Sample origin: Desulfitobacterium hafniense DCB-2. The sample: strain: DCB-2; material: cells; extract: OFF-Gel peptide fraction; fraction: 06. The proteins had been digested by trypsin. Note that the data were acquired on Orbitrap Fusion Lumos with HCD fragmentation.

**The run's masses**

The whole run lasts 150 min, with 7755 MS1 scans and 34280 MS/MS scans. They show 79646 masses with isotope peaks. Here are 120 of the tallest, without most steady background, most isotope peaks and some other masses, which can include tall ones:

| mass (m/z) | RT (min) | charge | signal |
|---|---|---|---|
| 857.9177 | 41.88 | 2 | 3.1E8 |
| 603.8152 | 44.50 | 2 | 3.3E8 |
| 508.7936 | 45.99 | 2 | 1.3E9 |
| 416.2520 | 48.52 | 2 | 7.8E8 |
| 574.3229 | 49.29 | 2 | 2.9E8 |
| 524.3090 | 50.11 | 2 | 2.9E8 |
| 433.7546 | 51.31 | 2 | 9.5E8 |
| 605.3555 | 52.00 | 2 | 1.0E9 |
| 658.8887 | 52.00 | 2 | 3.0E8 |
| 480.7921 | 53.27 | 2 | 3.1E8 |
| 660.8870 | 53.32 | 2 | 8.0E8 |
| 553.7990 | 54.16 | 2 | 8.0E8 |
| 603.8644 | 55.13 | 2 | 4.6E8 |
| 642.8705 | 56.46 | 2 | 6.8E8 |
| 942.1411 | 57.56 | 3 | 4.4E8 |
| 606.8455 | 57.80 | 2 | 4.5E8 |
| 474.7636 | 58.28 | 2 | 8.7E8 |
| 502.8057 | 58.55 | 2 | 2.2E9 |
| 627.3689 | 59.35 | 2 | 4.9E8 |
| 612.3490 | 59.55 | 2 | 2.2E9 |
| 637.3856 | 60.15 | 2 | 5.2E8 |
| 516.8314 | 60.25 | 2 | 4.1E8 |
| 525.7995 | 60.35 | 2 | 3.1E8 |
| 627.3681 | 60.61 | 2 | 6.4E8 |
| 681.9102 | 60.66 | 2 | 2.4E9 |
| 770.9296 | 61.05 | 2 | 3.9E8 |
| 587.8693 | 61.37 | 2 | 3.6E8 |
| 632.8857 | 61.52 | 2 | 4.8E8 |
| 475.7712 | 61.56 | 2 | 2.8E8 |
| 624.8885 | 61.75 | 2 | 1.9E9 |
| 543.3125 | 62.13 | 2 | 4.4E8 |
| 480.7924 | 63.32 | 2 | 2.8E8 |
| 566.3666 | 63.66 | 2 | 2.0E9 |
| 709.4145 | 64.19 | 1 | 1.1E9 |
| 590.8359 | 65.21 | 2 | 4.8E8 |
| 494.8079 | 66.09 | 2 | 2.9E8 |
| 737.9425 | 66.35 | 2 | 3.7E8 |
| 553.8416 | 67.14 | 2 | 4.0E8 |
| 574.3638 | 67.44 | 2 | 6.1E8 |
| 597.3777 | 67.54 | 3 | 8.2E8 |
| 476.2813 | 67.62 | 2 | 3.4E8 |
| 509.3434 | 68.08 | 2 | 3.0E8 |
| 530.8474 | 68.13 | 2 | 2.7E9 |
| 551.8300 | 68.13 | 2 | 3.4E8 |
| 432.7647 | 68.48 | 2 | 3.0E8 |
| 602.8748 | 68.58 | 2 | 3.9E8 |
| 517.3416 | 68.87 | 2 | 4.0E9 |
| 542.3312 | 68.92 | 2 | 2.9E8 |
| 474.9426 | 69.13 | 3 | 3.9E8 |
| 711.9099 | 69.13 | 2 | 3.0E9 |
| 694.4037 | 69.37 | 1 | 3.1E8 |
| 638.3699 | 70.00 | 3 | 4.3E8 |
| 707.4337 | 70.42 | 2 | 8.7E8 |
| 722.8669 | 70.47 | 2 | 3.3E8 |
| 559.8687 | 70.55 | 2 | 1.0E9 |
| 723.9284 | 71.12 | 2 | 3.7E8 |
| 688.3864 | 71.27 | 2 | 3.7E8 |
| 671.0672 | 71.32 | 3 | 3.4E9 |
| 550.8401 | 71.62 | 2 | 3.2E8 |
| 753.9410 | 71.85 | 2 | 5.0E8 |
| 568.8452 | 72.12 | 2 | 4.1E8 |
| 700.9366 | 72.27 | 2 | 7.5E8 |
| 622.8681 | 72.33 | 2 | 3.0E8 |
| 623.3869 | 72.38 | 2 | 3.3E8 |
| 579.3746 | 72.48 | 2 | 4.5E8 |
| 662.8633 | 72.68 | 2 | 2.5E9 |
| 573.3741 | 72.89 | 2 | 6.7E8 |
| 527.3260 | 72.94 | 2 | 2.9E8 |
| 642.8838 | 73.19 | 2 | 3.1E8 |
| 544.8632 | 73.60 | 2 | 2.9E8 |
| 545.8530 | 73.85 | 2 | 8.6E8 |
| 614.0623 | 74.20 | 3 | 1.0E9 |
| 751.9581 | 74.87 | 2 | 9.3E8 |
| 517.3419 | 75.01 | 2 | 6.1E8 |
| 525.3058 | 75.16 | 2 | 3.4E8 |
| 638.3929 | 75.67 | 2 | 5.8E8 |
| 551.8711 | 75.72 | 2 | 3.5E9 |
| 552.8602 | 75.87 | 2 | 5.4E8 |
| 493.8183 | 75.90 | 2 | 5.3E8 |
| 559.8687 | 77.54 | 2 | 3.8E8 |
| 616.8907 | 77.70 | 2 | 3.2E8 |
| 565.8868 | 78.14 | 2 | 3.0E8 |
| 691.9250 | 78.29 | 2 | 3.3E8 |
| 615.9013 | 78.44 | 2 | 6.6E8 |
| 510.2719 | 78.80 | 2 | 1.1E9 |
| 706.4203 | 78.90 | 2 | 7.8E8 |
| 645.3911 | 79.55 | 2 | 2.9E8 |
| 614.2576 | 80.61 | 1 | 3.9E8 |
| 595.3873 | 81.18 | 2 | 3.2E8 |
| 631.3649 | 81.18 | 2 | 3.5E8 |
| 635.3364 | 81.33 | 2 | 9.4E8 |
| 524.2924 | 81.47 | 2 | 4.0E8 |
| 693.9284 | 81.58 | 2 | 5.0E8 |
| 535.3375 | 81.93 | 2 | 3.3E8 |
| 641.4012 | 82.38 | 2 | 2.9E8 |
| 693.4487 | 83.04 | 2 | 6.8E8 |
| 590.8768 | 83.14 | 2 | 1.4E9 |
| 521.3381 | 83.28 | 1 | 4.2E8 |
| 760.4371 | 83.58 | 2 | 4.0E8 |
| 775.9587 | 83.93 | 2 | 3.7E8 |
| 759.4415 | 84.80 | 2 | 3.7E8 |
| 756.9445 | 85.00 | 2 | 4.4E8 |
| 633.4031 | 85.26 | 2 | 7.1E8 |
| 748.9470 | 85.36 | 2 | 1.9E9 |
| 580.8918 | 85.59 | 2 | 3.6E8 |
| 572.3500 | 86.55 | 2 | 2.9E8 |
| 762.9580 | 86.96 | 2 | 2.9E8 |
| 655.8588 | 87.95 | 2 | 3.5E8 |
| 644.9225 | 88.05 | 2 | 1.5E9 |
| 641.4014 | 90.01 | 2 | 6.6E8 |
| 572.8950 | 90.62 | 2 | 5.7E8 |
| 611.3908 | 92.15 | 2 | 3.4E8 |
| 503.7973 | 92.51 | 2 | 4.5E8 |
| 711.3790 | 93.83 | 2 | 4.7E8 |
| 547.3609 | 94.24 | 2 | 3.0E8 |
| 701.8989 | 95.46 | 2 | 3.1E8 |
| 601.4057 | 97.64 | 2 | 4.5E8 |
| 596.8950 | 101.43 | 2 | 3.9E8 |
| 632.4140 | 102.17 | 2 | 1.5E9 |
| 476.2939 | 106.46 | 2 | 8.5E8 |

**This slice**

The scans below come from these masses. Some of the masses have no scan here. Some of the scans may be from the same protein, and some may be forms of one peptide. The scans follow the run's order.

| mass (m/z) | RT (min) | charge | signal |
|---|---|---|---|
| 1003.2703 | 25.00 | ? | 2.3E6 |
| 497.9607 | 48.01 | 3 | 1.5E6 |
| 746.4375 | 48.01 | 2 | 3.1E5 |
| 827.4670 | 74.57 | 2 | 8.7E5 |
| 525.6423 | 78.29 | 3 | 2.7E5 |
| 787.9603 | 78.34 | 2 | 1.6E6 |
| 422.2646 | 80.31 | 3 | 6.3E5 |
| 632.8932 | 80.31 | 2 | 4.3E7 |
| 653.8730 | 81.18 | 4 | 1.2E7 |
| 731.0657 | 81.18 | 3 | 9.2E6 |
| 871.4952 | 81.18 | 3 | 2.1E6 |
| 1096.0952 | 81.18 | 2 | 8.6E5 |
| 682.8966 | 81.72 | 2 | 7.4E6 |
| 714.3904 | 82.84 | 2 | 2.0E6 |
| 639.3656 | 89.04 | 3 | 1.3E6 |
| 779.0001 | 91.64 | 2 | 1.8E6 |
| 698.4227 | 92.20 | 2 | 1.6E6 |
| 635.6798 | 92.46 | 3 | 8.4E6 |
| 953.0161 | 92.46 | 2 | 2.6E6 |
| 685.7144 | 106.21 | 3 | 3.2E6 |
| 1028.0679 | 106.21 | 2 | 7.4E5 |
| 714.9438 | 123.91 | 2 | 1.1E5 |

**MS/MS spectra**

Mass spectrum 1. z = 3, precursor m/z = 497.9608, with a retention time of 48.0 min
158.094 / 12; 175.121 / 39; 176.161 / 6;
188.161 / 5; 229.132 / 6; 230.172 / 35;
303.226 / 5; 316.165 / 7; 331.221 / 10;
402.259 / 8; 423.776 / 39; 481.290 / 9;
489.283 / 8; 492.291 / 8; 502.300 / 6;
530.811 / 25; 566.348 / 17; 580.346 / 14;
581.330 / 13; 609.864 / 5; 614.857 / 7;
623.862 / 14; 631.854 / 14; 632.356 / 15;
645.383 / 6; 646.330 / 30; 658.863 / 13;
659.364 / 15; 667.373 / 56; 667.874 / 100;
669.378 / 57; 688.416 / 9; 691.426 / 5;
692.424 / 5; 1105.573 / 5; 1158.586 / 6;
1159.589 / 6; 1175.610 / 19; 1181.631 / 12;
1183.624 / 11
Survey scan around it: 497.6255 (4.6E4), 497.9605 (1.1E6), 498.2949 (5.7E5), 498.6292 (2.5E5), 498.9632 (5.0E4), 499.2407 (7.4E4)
Fragment assignments: y1 175.121, y5 489.283, y6++ 423.776, y7++ 481.290, y9++ 581.330, b1 331.221, b2 402.259, b4 646.330, b5++ 502.300, b6++ 530.811, b7++ 580.346, b8++ 623.862, y1-NH3 158.094, y2-NH3 229.132, y3-NH3 316.165, b8-H2O++ 614.857, a1 303.226, internal EDK(+229.16)G 659.364, whole tag 230.172
Ranked matches:
#1 (+229.16)-TAEDK(+229.16)GVSAR 99%

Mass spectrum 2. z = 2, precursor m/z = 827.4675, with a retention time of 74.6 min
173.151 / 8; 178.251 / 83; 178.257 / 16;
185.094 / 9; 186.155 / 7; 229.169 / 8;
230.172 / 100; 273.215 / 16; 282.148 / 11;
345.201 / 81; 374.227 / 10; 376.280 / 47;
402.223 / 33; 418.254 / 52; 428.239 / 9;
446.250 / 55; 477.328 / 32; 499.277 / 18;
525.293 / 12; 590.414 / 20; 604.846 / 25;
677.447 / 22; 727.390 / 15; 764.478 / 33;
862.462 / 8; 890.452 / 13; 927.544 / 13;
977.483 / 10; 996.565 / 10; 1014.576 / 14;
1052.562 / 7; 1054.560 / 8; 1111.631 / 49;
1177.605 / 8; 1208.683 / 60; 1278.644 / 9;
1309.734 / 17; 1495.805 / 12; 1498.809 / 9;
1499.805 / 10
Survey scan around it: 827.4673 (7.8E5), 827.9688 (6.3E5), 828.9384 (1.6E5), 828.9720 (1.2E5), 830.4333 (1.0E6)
Fragment assignments: y1 376.280, y2 477.328, y3 590.414, y4 677.447, y5 764.478, y6 927.544, y7 1014.576, y8 1111.631, y9 1208.683, y9++ 604.846, y10 1309.734, b1 345.201, b2 446.250, b5 727.390, b6 890.452, b7 977.483, b9 1177.605, b10 1278.644, y5-NH3++ 374.227, y7-H2O 996.565, y7-NH3++ 499.277, b2-H2O 428.239, b3-H2O 525.293, a2 418.254, a6 862.462, internal PS 185.094, internal PPS 282.148, whole tag 230.172
Ranked matches:
#1 (+229.16)-DTPPSYSSLTK(+229.16) 99%

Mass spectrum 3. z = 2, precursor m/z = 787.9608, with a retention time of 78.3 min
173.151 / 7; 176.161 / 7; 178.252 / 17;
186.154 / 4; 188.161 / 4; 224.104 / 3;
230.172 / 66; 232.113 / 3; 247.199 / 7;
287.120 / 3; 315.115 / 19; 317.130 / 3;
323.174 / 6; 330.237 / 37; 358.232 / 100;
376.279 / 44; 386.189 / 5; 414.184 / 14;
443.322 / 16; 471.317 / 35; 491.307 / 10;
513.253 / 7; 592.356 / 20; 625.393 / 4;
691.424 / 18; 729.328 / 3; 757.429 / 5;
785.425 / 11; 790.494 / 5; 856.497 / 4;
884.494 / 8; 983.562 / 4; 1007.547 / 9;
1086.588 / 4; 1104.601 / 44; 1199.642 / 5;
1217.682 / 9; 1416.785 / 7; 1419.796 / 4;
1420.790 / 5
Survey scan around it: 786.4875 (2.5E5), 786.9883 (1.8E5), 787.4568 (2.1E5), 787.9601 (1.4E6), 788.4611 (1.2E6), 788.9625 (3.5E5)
Fragment assignments: y1 376.279, y2 491.307, y3 592.356, y4 691.424, y5 790.494, y7 1007.547, y8 1104.601, y9 1217.682, b1 358.232, b2 471.317, b4 625.393, b5 785.425, b6 884.494, b7 983.562, b9 1199.642, y8-H2O 1086.588, a1 330.237, a2 443.322, a5 757.429, a6 856.497, internal PGC(+57.02) 315.115, internal GC(+57.02)V 317.130, internal PGC(+57.02)V 414.184, internal PGC(+57.02)VV 513.253, whole tag 230.172
Ranked matches:
#1 (+229.16)-QLPGC(+57.02)VVTDK(+229.16) 99%

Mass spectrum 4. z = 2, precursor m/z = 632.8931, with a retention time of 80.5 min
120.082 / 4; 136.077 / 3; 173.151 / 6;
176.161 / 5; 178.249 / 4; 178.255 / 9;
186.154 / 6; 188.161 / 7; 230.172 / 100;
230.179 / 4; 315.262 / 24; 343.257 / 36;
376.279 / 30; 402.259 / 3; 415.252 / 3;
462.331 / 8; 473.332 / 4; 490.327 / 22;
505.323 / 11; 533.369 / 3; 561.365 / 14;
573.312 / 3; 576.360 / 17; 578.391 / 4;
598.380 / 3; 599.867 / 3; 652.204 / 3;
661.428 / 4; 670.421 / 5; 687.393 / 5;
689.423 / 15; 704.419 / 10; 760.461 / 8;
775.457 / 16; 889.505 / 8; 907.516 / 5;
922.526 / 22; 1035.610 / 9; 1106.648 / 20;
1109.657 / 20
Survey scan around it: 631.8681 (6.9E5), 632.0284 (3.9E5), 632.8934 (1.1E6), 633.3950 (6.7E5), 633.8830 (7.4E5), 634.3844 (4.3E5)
Fragment assignments: y1 376.279, y2 505.323, y3 576.360, y4 704.419, y5 775.457, y6 922.526, b1 343.257, b2 490.327, b3 561.365, b4 689.423, b5 760.461, b6 889.505, y4-NH3 687.393, a1 315.262, a2 462.331, a3 533.369, a4 661.428, imm. F 120.082, whole tag 230.172
Ranked matches:
#1 (+229.16)-LFAQAEK(+229.16) 99%

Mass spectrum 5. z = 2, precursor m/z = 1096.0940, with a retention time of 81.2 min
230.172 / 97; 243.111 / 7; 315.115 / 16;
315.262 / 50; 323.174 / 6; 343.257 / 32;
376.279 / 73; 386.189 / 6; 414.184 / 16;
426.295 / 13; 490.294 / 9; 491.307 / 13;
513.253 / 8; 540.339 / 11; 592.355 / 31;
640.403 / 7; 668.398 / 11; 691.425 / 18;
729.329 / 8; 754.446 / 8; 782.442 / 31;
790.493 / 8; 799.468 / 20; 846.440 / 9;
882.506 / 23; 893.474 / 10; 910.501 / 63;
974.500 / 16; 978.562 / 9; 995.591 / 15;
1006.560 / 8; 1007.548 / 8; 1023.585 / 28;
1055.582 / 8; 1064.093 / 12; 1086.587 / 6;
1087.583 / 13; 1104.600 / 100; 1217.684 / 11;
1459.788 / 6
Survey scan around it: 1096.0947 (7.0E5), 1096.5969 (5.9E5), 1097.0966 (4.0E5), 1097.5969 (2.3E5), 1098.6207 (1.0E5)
Compared with scan 3, the neutral mass is about 616.27 Da heavier. Shared peaks include scan 3's y1, y2, y3, y4, y5, y7, y8 and y9. Shifted by that mass: that scan's b1 to 974.500 (b6 here), b2 to 1087.583 (b7 here).
Fragment assignments: y1 376.279, y2 491.307, y3 592.355, y4 691.425, y5 790.493, y7 1007.548, y8 1104.600, y9 1217.684, y11 1459.788, b1 343.257, b2 490.294, b5 846.440, b6 974.500, b7 1087.583, y8-H2O 1086.587, b2-CH4SO 426.295, b3-CH4SO 540.339, b4-CH4SO 668.398, b5-CH4SO 782.442, b6-CH4SO 910.501, b7-CH4SO 1023.585, a1 315.262, prec-CH4SO++ 1064.093, internal NQ 243.111, internal PGC(+57.02) 315.115, internal PGC(+57.02)V 414.184, internal PGC(+57.02)VV 513.253, whole tag 230.172
Ranked matches:
#1 (+229.16)-IM(+15.99)NQNQLPGC(+57.02)VVTDK(+229.16) 99%

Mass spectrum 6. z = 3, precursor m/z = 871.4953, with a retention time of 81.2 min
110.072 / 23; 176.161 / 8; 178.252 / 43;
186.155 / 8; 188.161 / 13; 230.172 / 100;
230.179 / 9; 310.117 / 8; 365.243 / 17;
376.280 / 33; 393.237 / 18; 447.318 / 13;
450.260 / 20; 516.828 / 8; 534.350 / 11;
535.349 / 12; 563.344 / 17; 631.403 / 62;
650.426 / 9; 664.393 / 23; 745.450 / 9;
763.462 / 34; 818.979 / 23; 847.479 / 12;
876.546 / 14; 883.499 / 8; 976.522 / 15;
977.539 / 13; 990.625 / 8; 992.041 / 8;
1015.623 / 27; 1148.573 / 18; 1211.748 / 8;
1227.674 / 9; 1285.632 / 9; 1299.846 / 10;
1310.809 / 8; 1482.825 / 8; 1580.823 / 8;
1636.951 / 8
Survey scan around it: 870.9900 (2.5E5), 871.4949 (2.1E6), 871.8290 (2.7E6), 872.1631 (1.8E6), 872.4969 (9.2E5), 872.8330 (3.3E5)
Fragment assignments: y1 376.280, y2 447.318, y3 534.350, y4 631.403, y6 847.479, y7 976.522, y9 1148.573, y10 1285.632, y13 1580.823, b1 393.237, b2 450.260, b3 563.344, b4 664.393, b5 763.462, b6 876.546, b7++ 516.828, b13 1636.951, b13++ 818.979, b14++ 883.499, b5-H2O 745.450, b7-NH3 1015.623, b9-NH3 1211.748, b10-NH3 1310.809, a1 365.243, a3 535.349, internal HGD 310.117, imm. H 110.072, whole tag 230.172
Ranked matches:
#1 (+229.16)-YGLTVLRPVVHGDESEPSAK(+229.16) 99%

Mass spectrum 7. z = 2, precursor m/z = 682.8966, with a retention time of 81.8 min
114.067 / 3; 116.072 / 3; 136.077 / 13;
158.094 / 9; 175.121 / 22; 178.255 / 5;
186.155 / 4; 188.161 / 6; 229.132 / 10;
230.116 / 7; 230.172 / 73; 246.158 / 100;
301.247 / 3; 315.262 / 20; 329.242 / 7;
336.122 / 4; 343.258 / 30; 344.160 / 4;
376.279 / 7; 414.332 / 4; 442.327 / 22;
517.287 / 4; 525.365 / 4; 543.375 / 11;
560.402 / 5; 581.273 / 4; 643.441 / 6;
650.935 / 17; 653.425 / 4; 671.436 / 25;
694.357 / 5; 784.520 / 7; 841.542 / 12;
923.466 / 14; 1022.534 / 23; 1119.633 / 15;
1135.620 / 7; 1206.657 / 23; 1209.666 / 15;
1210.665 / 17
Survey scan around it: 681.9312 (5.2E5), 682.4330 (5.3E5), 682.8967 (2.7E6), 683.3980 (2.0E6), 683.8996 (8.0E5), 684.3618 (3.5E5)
Fragment assignments: y1 175.121, y2 246.158, y5 581.273, y6 694.357, y8 923.466, y9 1022.534, b1 343.258, b2 442.327, b3 543.375, b4 671.436, b5 784.520, b6 841.542, b8 1119.633, y1-NH3 158.094, y2-NH3 229.132, y3-NH3 344.160, b3-H2O 525.365, b4-H2O 653.425, a1 315.262, a2 414.332, a4 643.441, internal TQ 230.116, internal GYD 336.122, imm. Y 136.077, whole tag 230.172
Ranked matches:
#1 (+229.16)-IVTQLGYDAR 99%

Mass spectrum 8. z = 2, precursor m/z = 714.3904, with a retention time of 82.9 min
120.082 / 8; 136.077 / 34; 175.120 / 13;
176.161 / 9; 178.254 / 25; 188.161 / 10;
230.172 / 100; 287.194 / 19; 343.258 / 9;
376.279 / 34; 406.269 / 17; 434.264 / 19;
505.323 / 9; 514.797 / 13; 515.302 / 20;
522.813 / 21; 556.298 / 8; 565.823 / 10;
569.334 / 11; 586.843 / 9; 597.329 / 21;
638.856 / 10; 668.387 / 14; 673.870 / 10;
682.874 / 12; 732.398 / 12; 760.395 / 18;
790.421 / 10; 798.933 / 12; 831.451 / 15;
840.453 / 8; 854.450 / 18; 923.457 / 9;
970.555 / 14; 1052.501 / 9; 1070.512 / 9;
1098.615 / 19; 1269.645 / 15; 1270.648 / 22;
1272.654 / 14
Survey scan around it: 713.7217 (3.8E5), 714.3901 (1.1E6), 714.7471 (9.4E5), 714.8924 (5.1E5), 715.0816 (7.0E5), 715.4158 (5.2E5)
Fragment assignments: y1 376.279, y2 505.323, y3 668.387, y4 831.451, b1 287.194, b2 434.264, b3 597.329, b4 760.395, b5 923.457, b6 1052.501, a2 406.269, a3 569.334, a4 732.398, imm. F 120.082, imm. Y 136.077, whole tag 230.172
Ranked matches:
#1 (+229.16)-GFYYYEK(+229.16) 99%

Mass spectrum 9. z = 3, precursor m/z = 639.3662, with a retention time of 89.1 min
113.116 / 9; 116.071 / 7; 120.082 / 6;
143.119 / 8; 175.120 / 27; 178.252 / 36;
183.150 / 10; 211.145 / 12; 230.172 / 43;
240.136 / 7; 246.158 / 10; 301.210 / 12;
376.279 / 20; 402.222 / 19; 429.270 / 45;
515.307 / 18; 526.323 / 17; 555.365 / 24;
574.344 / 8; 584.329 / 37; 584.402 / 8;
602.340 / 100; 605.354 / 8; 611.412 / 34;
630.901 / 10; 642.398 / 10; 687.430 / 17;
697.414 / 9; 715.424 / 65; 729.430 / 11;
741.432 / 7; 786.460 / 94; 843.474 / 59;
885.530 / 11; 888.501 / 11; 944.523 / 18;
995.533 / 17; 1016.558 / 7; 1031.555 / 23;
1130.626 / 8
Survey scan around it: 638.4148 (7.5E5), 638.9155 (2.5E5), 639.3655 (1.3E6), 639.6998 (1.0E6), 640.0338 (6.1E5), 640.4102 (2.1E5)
Fragment assignments: y1 175.120, y2 246.158, y5 555.365, y6 642.398, y7 729.430, y9 843.474, y10 944.523, y11 1031.555, b2 402.222, b3 515.307, b4 602.340, b5 715.424, b6 786.460, b7 885.530, b10 1130.626, b4-H2O 584.329, b5-H2O 697.414, a4 574.344, a5 687.430, internal PI-CO 183.150, internal PI 211.145, whole tag 230.172
Ranked matches:
#1 (+229.16)-GDLSIAVSTGGSSPIVAR 99%

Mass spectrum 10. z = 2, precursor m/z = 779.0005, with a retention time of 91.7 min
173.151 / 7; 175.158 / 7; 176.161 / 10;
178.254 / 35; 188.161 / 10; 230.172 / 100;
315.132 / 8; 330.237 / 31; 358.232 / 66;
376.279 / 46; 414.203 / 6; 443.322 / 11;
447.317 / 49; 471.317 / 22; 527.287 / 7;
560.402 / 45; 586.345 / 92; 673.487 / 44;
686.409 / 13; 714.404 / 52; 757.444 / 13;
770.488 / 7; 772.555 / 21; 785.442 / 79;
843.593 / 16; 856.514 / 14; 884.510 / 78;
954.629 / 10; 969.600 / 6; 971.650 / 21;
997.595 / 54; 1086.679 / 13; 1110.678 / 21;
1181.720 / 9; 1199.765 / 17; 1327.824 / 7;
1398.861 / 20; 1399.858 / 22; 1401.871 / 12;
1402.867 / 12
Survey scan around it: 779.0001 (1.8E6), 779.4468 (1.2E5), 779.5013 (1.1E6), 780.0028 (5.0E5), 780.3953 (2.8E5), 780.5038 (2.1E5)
Fragment assignments: y1 376.279, y2 447.317, y3 560.402, y4 673.487, y5 772.555, y6 843.593, y7 971.650, y8 1086.679, y9 1199.765, b1 358.232, b2 471.317, b3 586.345, b4 714.404, b5 785.442, b6 884.510, b7 997.595, b8 1110.678, b9 1181.720, y7-NH3 954.629, a1 330.237, a2 443.322, a4 686.409, a5 757.444, a6 856.514, a7 969.600, prec-NH3++ 770.488, internal DQA 315.132, internal DQAV 414.203, whole tag 230.172
Ranked matches:
#1 (+229.16)-QLDQAVILAK(+229.16) 99%

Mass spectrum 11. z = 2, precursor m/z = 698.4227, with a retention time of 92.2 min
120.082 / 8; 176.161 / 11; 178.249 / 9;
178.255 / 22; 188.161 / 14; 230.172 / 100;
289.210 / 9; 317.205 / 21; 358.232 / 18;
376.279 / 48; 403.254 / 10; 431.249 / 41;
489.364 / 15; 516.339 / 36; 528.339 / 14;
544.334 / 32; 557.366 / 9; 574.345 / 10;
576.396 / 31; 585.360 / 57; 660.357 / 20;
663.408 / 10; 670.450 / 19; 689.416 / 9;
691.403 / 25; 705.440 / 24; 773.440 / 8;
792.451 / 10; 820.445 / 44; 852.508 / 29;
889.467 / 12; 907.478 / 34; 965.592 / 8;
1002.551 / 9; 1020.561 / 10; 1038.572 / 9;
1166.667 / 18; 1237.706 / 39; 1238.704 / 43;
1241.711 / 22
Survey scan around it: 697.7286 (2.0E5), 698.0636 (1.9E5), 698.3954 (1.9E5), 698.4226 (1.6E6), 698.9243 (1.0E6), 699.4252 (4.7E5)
Fragment assignments: y1 376.279, y2 489.364, y3 576.396, y4 705.440, y5 852.508, y6 965.592, b1 317.205, b2 431.249, b3 544.334, b4 691.403, b5 820.445, b6 907.478, b7 1020.561, b6-H2O 889.467, b7-H2O 1002.551, a1 289.210, a2 403.254, a3 516.339, a4 663.408, a5 792.451, prec-H2O++ 689.416, imm. F 120.082, whole tag 230.172
Ranked matches:
#1 (+229.16)-SNLFESIK(+229.16) 99%

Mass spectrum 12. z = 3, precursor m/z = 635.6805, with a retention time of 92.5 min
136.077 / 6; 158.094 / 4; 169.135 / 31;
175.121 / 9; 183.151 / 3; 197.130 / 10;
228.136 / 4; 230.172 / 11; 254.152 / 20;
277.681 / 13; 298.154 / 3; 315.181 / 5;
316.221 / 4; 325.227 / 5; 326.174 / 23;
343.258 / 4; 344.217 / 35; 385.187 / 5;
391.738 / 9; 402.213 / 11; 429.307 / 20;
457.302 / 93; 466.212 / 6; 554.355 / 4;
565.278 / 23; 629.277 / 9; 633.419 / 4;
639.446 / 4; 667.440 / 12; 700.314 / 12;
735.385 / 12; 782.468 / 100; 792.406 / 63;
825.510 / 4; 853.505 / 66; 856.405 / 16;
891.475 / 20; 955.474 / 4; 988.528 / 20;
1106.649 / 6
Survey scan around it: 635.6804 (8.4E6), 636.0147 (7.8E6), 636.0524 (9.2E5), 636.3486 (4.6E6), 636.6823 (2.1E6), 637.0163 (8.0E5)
Fragment assignments: y1 175.121, y4 466.212, y5 629.277, y6 700.314, y8 856.405, y9 955.474, b1 344.217, b2 457.302, b3 554.355, b4 667.440, b5 782.468, b6 853.505, b9 1106.649, y1-NH3 158.094, y3-CH4SO 315.181, y4-CH4SO 402.213, y5-CH4SO 565.278, y7-CH4SO 735.385, y8-CH4SO 792.406, y9-CH4SO 891.475, y10-CH4SO 988.528, a1 316.221, a2 429.307, a4 639.446, a6 825.510, internal PV-CO 169.135, internal PV 197.130, internal GVA 228.136, internal PVG 254.152, internal PLD 326.174, imm. Y 136.077, whole tag 230.172
Ranked matches:
#1 (+229.16)-NLPLDAPVGVAYSGM(+15.99)R 99%

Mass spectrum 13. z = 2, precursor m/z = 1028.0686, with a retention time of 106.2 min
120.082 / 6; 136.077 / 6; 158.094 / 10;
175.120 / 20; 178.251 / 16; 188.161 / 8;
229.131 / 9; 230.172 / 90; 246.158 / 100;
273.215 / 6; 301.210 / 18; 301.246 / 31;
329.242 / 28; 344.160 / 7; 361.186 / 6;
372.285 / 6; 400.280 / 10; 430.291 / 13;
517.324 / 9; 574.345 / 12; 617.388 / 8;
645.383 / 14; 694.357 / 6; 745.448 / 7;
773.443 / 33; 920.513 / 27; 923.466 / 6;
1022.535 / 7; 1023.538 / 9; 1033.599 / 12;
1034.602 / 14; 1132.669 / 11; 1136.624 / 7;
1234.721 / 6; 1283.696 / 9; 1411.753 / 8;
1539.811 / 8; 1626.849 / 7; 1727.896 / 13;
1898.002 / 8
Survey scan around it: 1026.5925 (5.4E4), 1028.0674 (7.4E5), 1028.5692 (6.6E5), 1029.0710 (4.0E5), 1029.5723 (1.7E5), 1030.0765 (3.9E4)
Relative to scan 7, this peptide measures about 690.34 Da heavier. Recurring here: scan 7's y1, y2, y6, y8 and y9. Shifted by that mass: scan 7's b1 to 1033.599 (b8 here), b2 to 1132.669 (b9 here).
Fragment assignments: y1 175.120, y2 246.158, y3 361.186, y6 694.357, y8 923.466, y9 1022.535, b1 329.242, b2 430.291, b3 517.324, b4 574.345, b5 645.383, b6 773.443, b7 920.513, b8 1033.599, b9 1132.669, y1-NH3 158.094, y2-NH3 229.131, y3-NH3 344.160, a1 301.246, a5 617.388, a6 745.448, imm. F 120.082, imm. Y 136.077, whole tag 230.172, b8 isotope 1034.602
Ranked matches:
#1 (+229.16)-VTSGAQFIVTQLGYDAR 99%

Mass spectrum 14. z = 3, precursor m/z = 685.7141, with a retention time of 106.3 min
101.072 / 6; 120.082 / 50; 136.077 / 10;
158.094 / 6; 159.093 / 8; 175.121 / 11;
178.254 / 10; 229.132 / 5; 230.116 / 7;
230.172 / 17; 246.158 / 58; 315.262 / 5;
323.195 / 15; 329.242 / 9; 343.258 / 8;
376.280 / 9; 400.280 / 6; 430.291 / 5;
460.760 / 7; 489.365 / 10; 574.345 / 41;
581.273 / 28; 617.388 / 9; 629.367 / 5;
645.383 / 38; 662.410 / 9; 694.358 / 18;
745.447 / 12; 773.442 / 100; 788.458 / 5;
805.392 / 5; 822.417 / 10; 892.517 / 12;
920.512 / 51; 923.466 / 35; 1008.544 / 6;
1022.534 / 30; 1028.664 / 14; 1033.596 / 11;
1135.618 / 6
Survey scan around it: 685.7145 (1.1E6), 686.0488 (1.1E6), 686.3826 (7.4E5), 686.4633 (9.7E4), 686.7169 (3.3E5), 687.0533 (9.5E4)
Same neutral mass as scan 13, in a different charge state and at about the same time. The peaks in common include scan 13's b6, b7, b8, y1, y2, y6, y8 and y9.
Fragment assignments: y1 175.121, y2 246.158, y5 581.273, y6 694.358, y7 822.417, y8 923.466, y9 1022.534, y10 1135.618, b1 329.242, b2 430.291, b4 574.345, b5 645.383, b6 773.442, b7 920.512, b8 1033.596, y1-NH3 158.094, y2-NH3 229.132, y7-NH3 805.392, a5 617.388, a6 745.447, a7 892.517, internal TQ 230.116, imm. Q 101.072, imm. F 120.082, imm. Y 136.077, whole tag 230.172
Ranked matches:
#1 (+229.16)-VTSGAQFIVTQLGYDAR 99%

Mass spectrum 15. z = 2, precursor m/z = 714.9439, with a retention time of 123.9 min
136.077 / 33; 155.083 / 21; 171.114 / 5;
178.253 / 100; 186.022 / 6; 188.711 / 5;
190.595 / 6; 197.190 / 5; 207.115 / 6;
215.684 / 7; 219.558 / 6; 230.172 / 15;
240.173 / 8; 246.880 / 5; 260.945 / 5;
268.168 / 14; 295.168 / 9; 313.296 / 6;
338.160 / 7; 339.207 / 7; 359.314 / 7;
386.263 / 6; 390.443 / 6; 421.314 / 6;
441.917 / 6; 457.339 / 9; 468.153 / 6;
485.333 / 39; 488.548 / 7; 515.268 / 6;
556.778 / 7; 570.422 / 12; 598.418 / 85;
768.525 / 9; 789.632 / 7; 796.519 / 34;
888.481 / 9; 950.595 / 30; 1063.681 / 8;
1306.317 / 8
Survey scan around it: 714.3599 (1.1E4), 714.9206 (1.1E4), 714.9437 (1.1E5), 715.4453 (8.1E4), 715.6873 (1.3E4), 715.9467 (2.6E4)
Fragment assignments: y2 295.168, b2 386.263, b3 485.333, b4 598.418, b6 796.519, b8 950.595, b9 1063.681, a3 457.339, a4 570.422, a6 768.525, internal PG 155.083, internal GI 171.114, internal PGI 268.168, internal PGIA 339.207, imm. Y 136.077, whole tag 230.172
Ranked matches:
#1 (+229.16)-VGVLPTPGIAYL 99%

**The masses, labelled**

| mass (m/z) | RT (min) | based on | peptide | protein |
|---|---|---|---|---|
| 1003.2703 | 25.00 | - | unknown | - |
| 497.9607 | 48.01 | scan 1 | (+229.16)-TAEDK(+229.16)GVSAR | Methylenetetrahydrofolate reductase (B8FY41) |
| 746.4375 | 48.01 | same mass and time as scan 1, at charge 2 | (+229.16)-TAEDK(+229.16)GVSAR | Methylenetetrahydrofolate reductase (B8FY41) |
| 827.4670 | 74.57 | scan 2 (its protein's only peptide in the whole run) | (+229.16)-DTPPSYSSLTK(+229.16) | Addiction module antitoxin, RelB/DinJ family (B8FPN1) (rests on one peptide) |
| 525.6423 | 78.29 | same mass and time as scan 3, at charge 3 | (+229.16)-QLPGC(+57.02)VVTDK(+229.16) | Methylenetetrahydrofolate reductase (B8FY41) |
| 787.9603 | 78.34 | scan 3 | (+229.16)-QLPGC(+57.02)VVTDK(+229.16) | Methylenetetrahydrofolate reductase (B8FY41) |
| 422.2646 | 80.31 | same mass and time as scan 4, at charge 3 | (+229.16)-LFAQAEK(+229.16) | Formiminotransferase-cyclodeaminase (B8FQ52) |
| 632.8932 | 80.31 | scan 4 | (+229.16)-LFAQAEK(+229.16) | Formiminotransferase-cyclodeaminase (B8FQ52) |
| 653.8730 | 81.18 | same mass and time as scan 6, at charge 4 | (+229.16)-YGLTVLRPVVHGDESEPSAK(+229.16) | Periplasmic solute binding protein (B8FYU8) |
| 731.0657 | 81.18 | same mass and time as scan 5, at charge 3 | (+229.16)-IM(+15.99)NQNQLPGC(+57.02)VVTDK(+229.16) | Methylenetetrahydrofolate reductase (B8FY41) |
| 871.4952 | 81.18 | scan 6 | (+229.16)-YGLTVLRPVVHGDESEPSAK(+229.16) | Periplasmic solute binding protein (B8FYU8) |
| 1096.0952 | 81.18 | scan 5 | (+229.16)-IM(+15.99)NQNQLPGC(+57.02)VVTDK(+229.16) | Methylenetetrahydrofolate reductase (B8FY41) |
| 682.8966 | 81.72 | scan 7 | (+229.16)-IVTQLGYDAR | Methylenetetrahydrofolate reductase (B8FY41) |
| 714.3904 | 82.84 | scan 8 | (+229.16)-GFYYYEK(+229.16) | Methylenetetrahydrofolate reductase (B8FY41) |
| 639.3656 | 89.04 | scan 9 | (+229.16)-GDLSIAVSTGGSSPIVAR | precorrin-2 dehydrogenase (B8G2M4) |
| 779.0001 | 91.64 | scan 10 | (+229.16)-QLDQAVILAK(+229.16) | Alanine racemase (B8G280) |
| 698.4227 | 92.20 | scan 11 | (+229.16)-SNLFESIK(+229.16) | ATPase AAA-type core domain-containing protein (B8FXS6) |
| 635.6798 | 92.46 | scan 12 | (+229.16)-NLPLDAPVGVAYSGM(+15.99)R | Methylenetetrahydrofolate reductase (B8FY41) |
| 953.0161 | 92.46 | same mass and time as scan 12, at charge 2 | (+229.16)-NLPLDAPVGVAYSGM(+15.99)R | Methylenetetrahydrofolate reductase (B8FY41) |
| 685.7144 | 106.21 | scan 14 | (+229.16)-VTSGAQFIVTQLGYDAR | Methylenetetrahydrofolate reductase (B8FY41) |
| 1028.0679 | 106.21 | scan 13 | (+229.16)-VTSGAQFIVTQLGYDAR | Methylenetetrahydrofolate reductase (B8FY41) |
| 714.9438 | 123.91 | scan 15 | (+229.16)-VGVLPTPGIAYL | glmM |

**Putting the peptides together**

- Scans 1, 3, 5, 7, 8, 12, 13 and 14: 7 peptides of Methylenetetrahydrofolate reductase (Dhaf_0077, B8FY41). These scans cover residues 189-205, 237-251, 261-270, 329-335 and 351-366 of its 523 residues.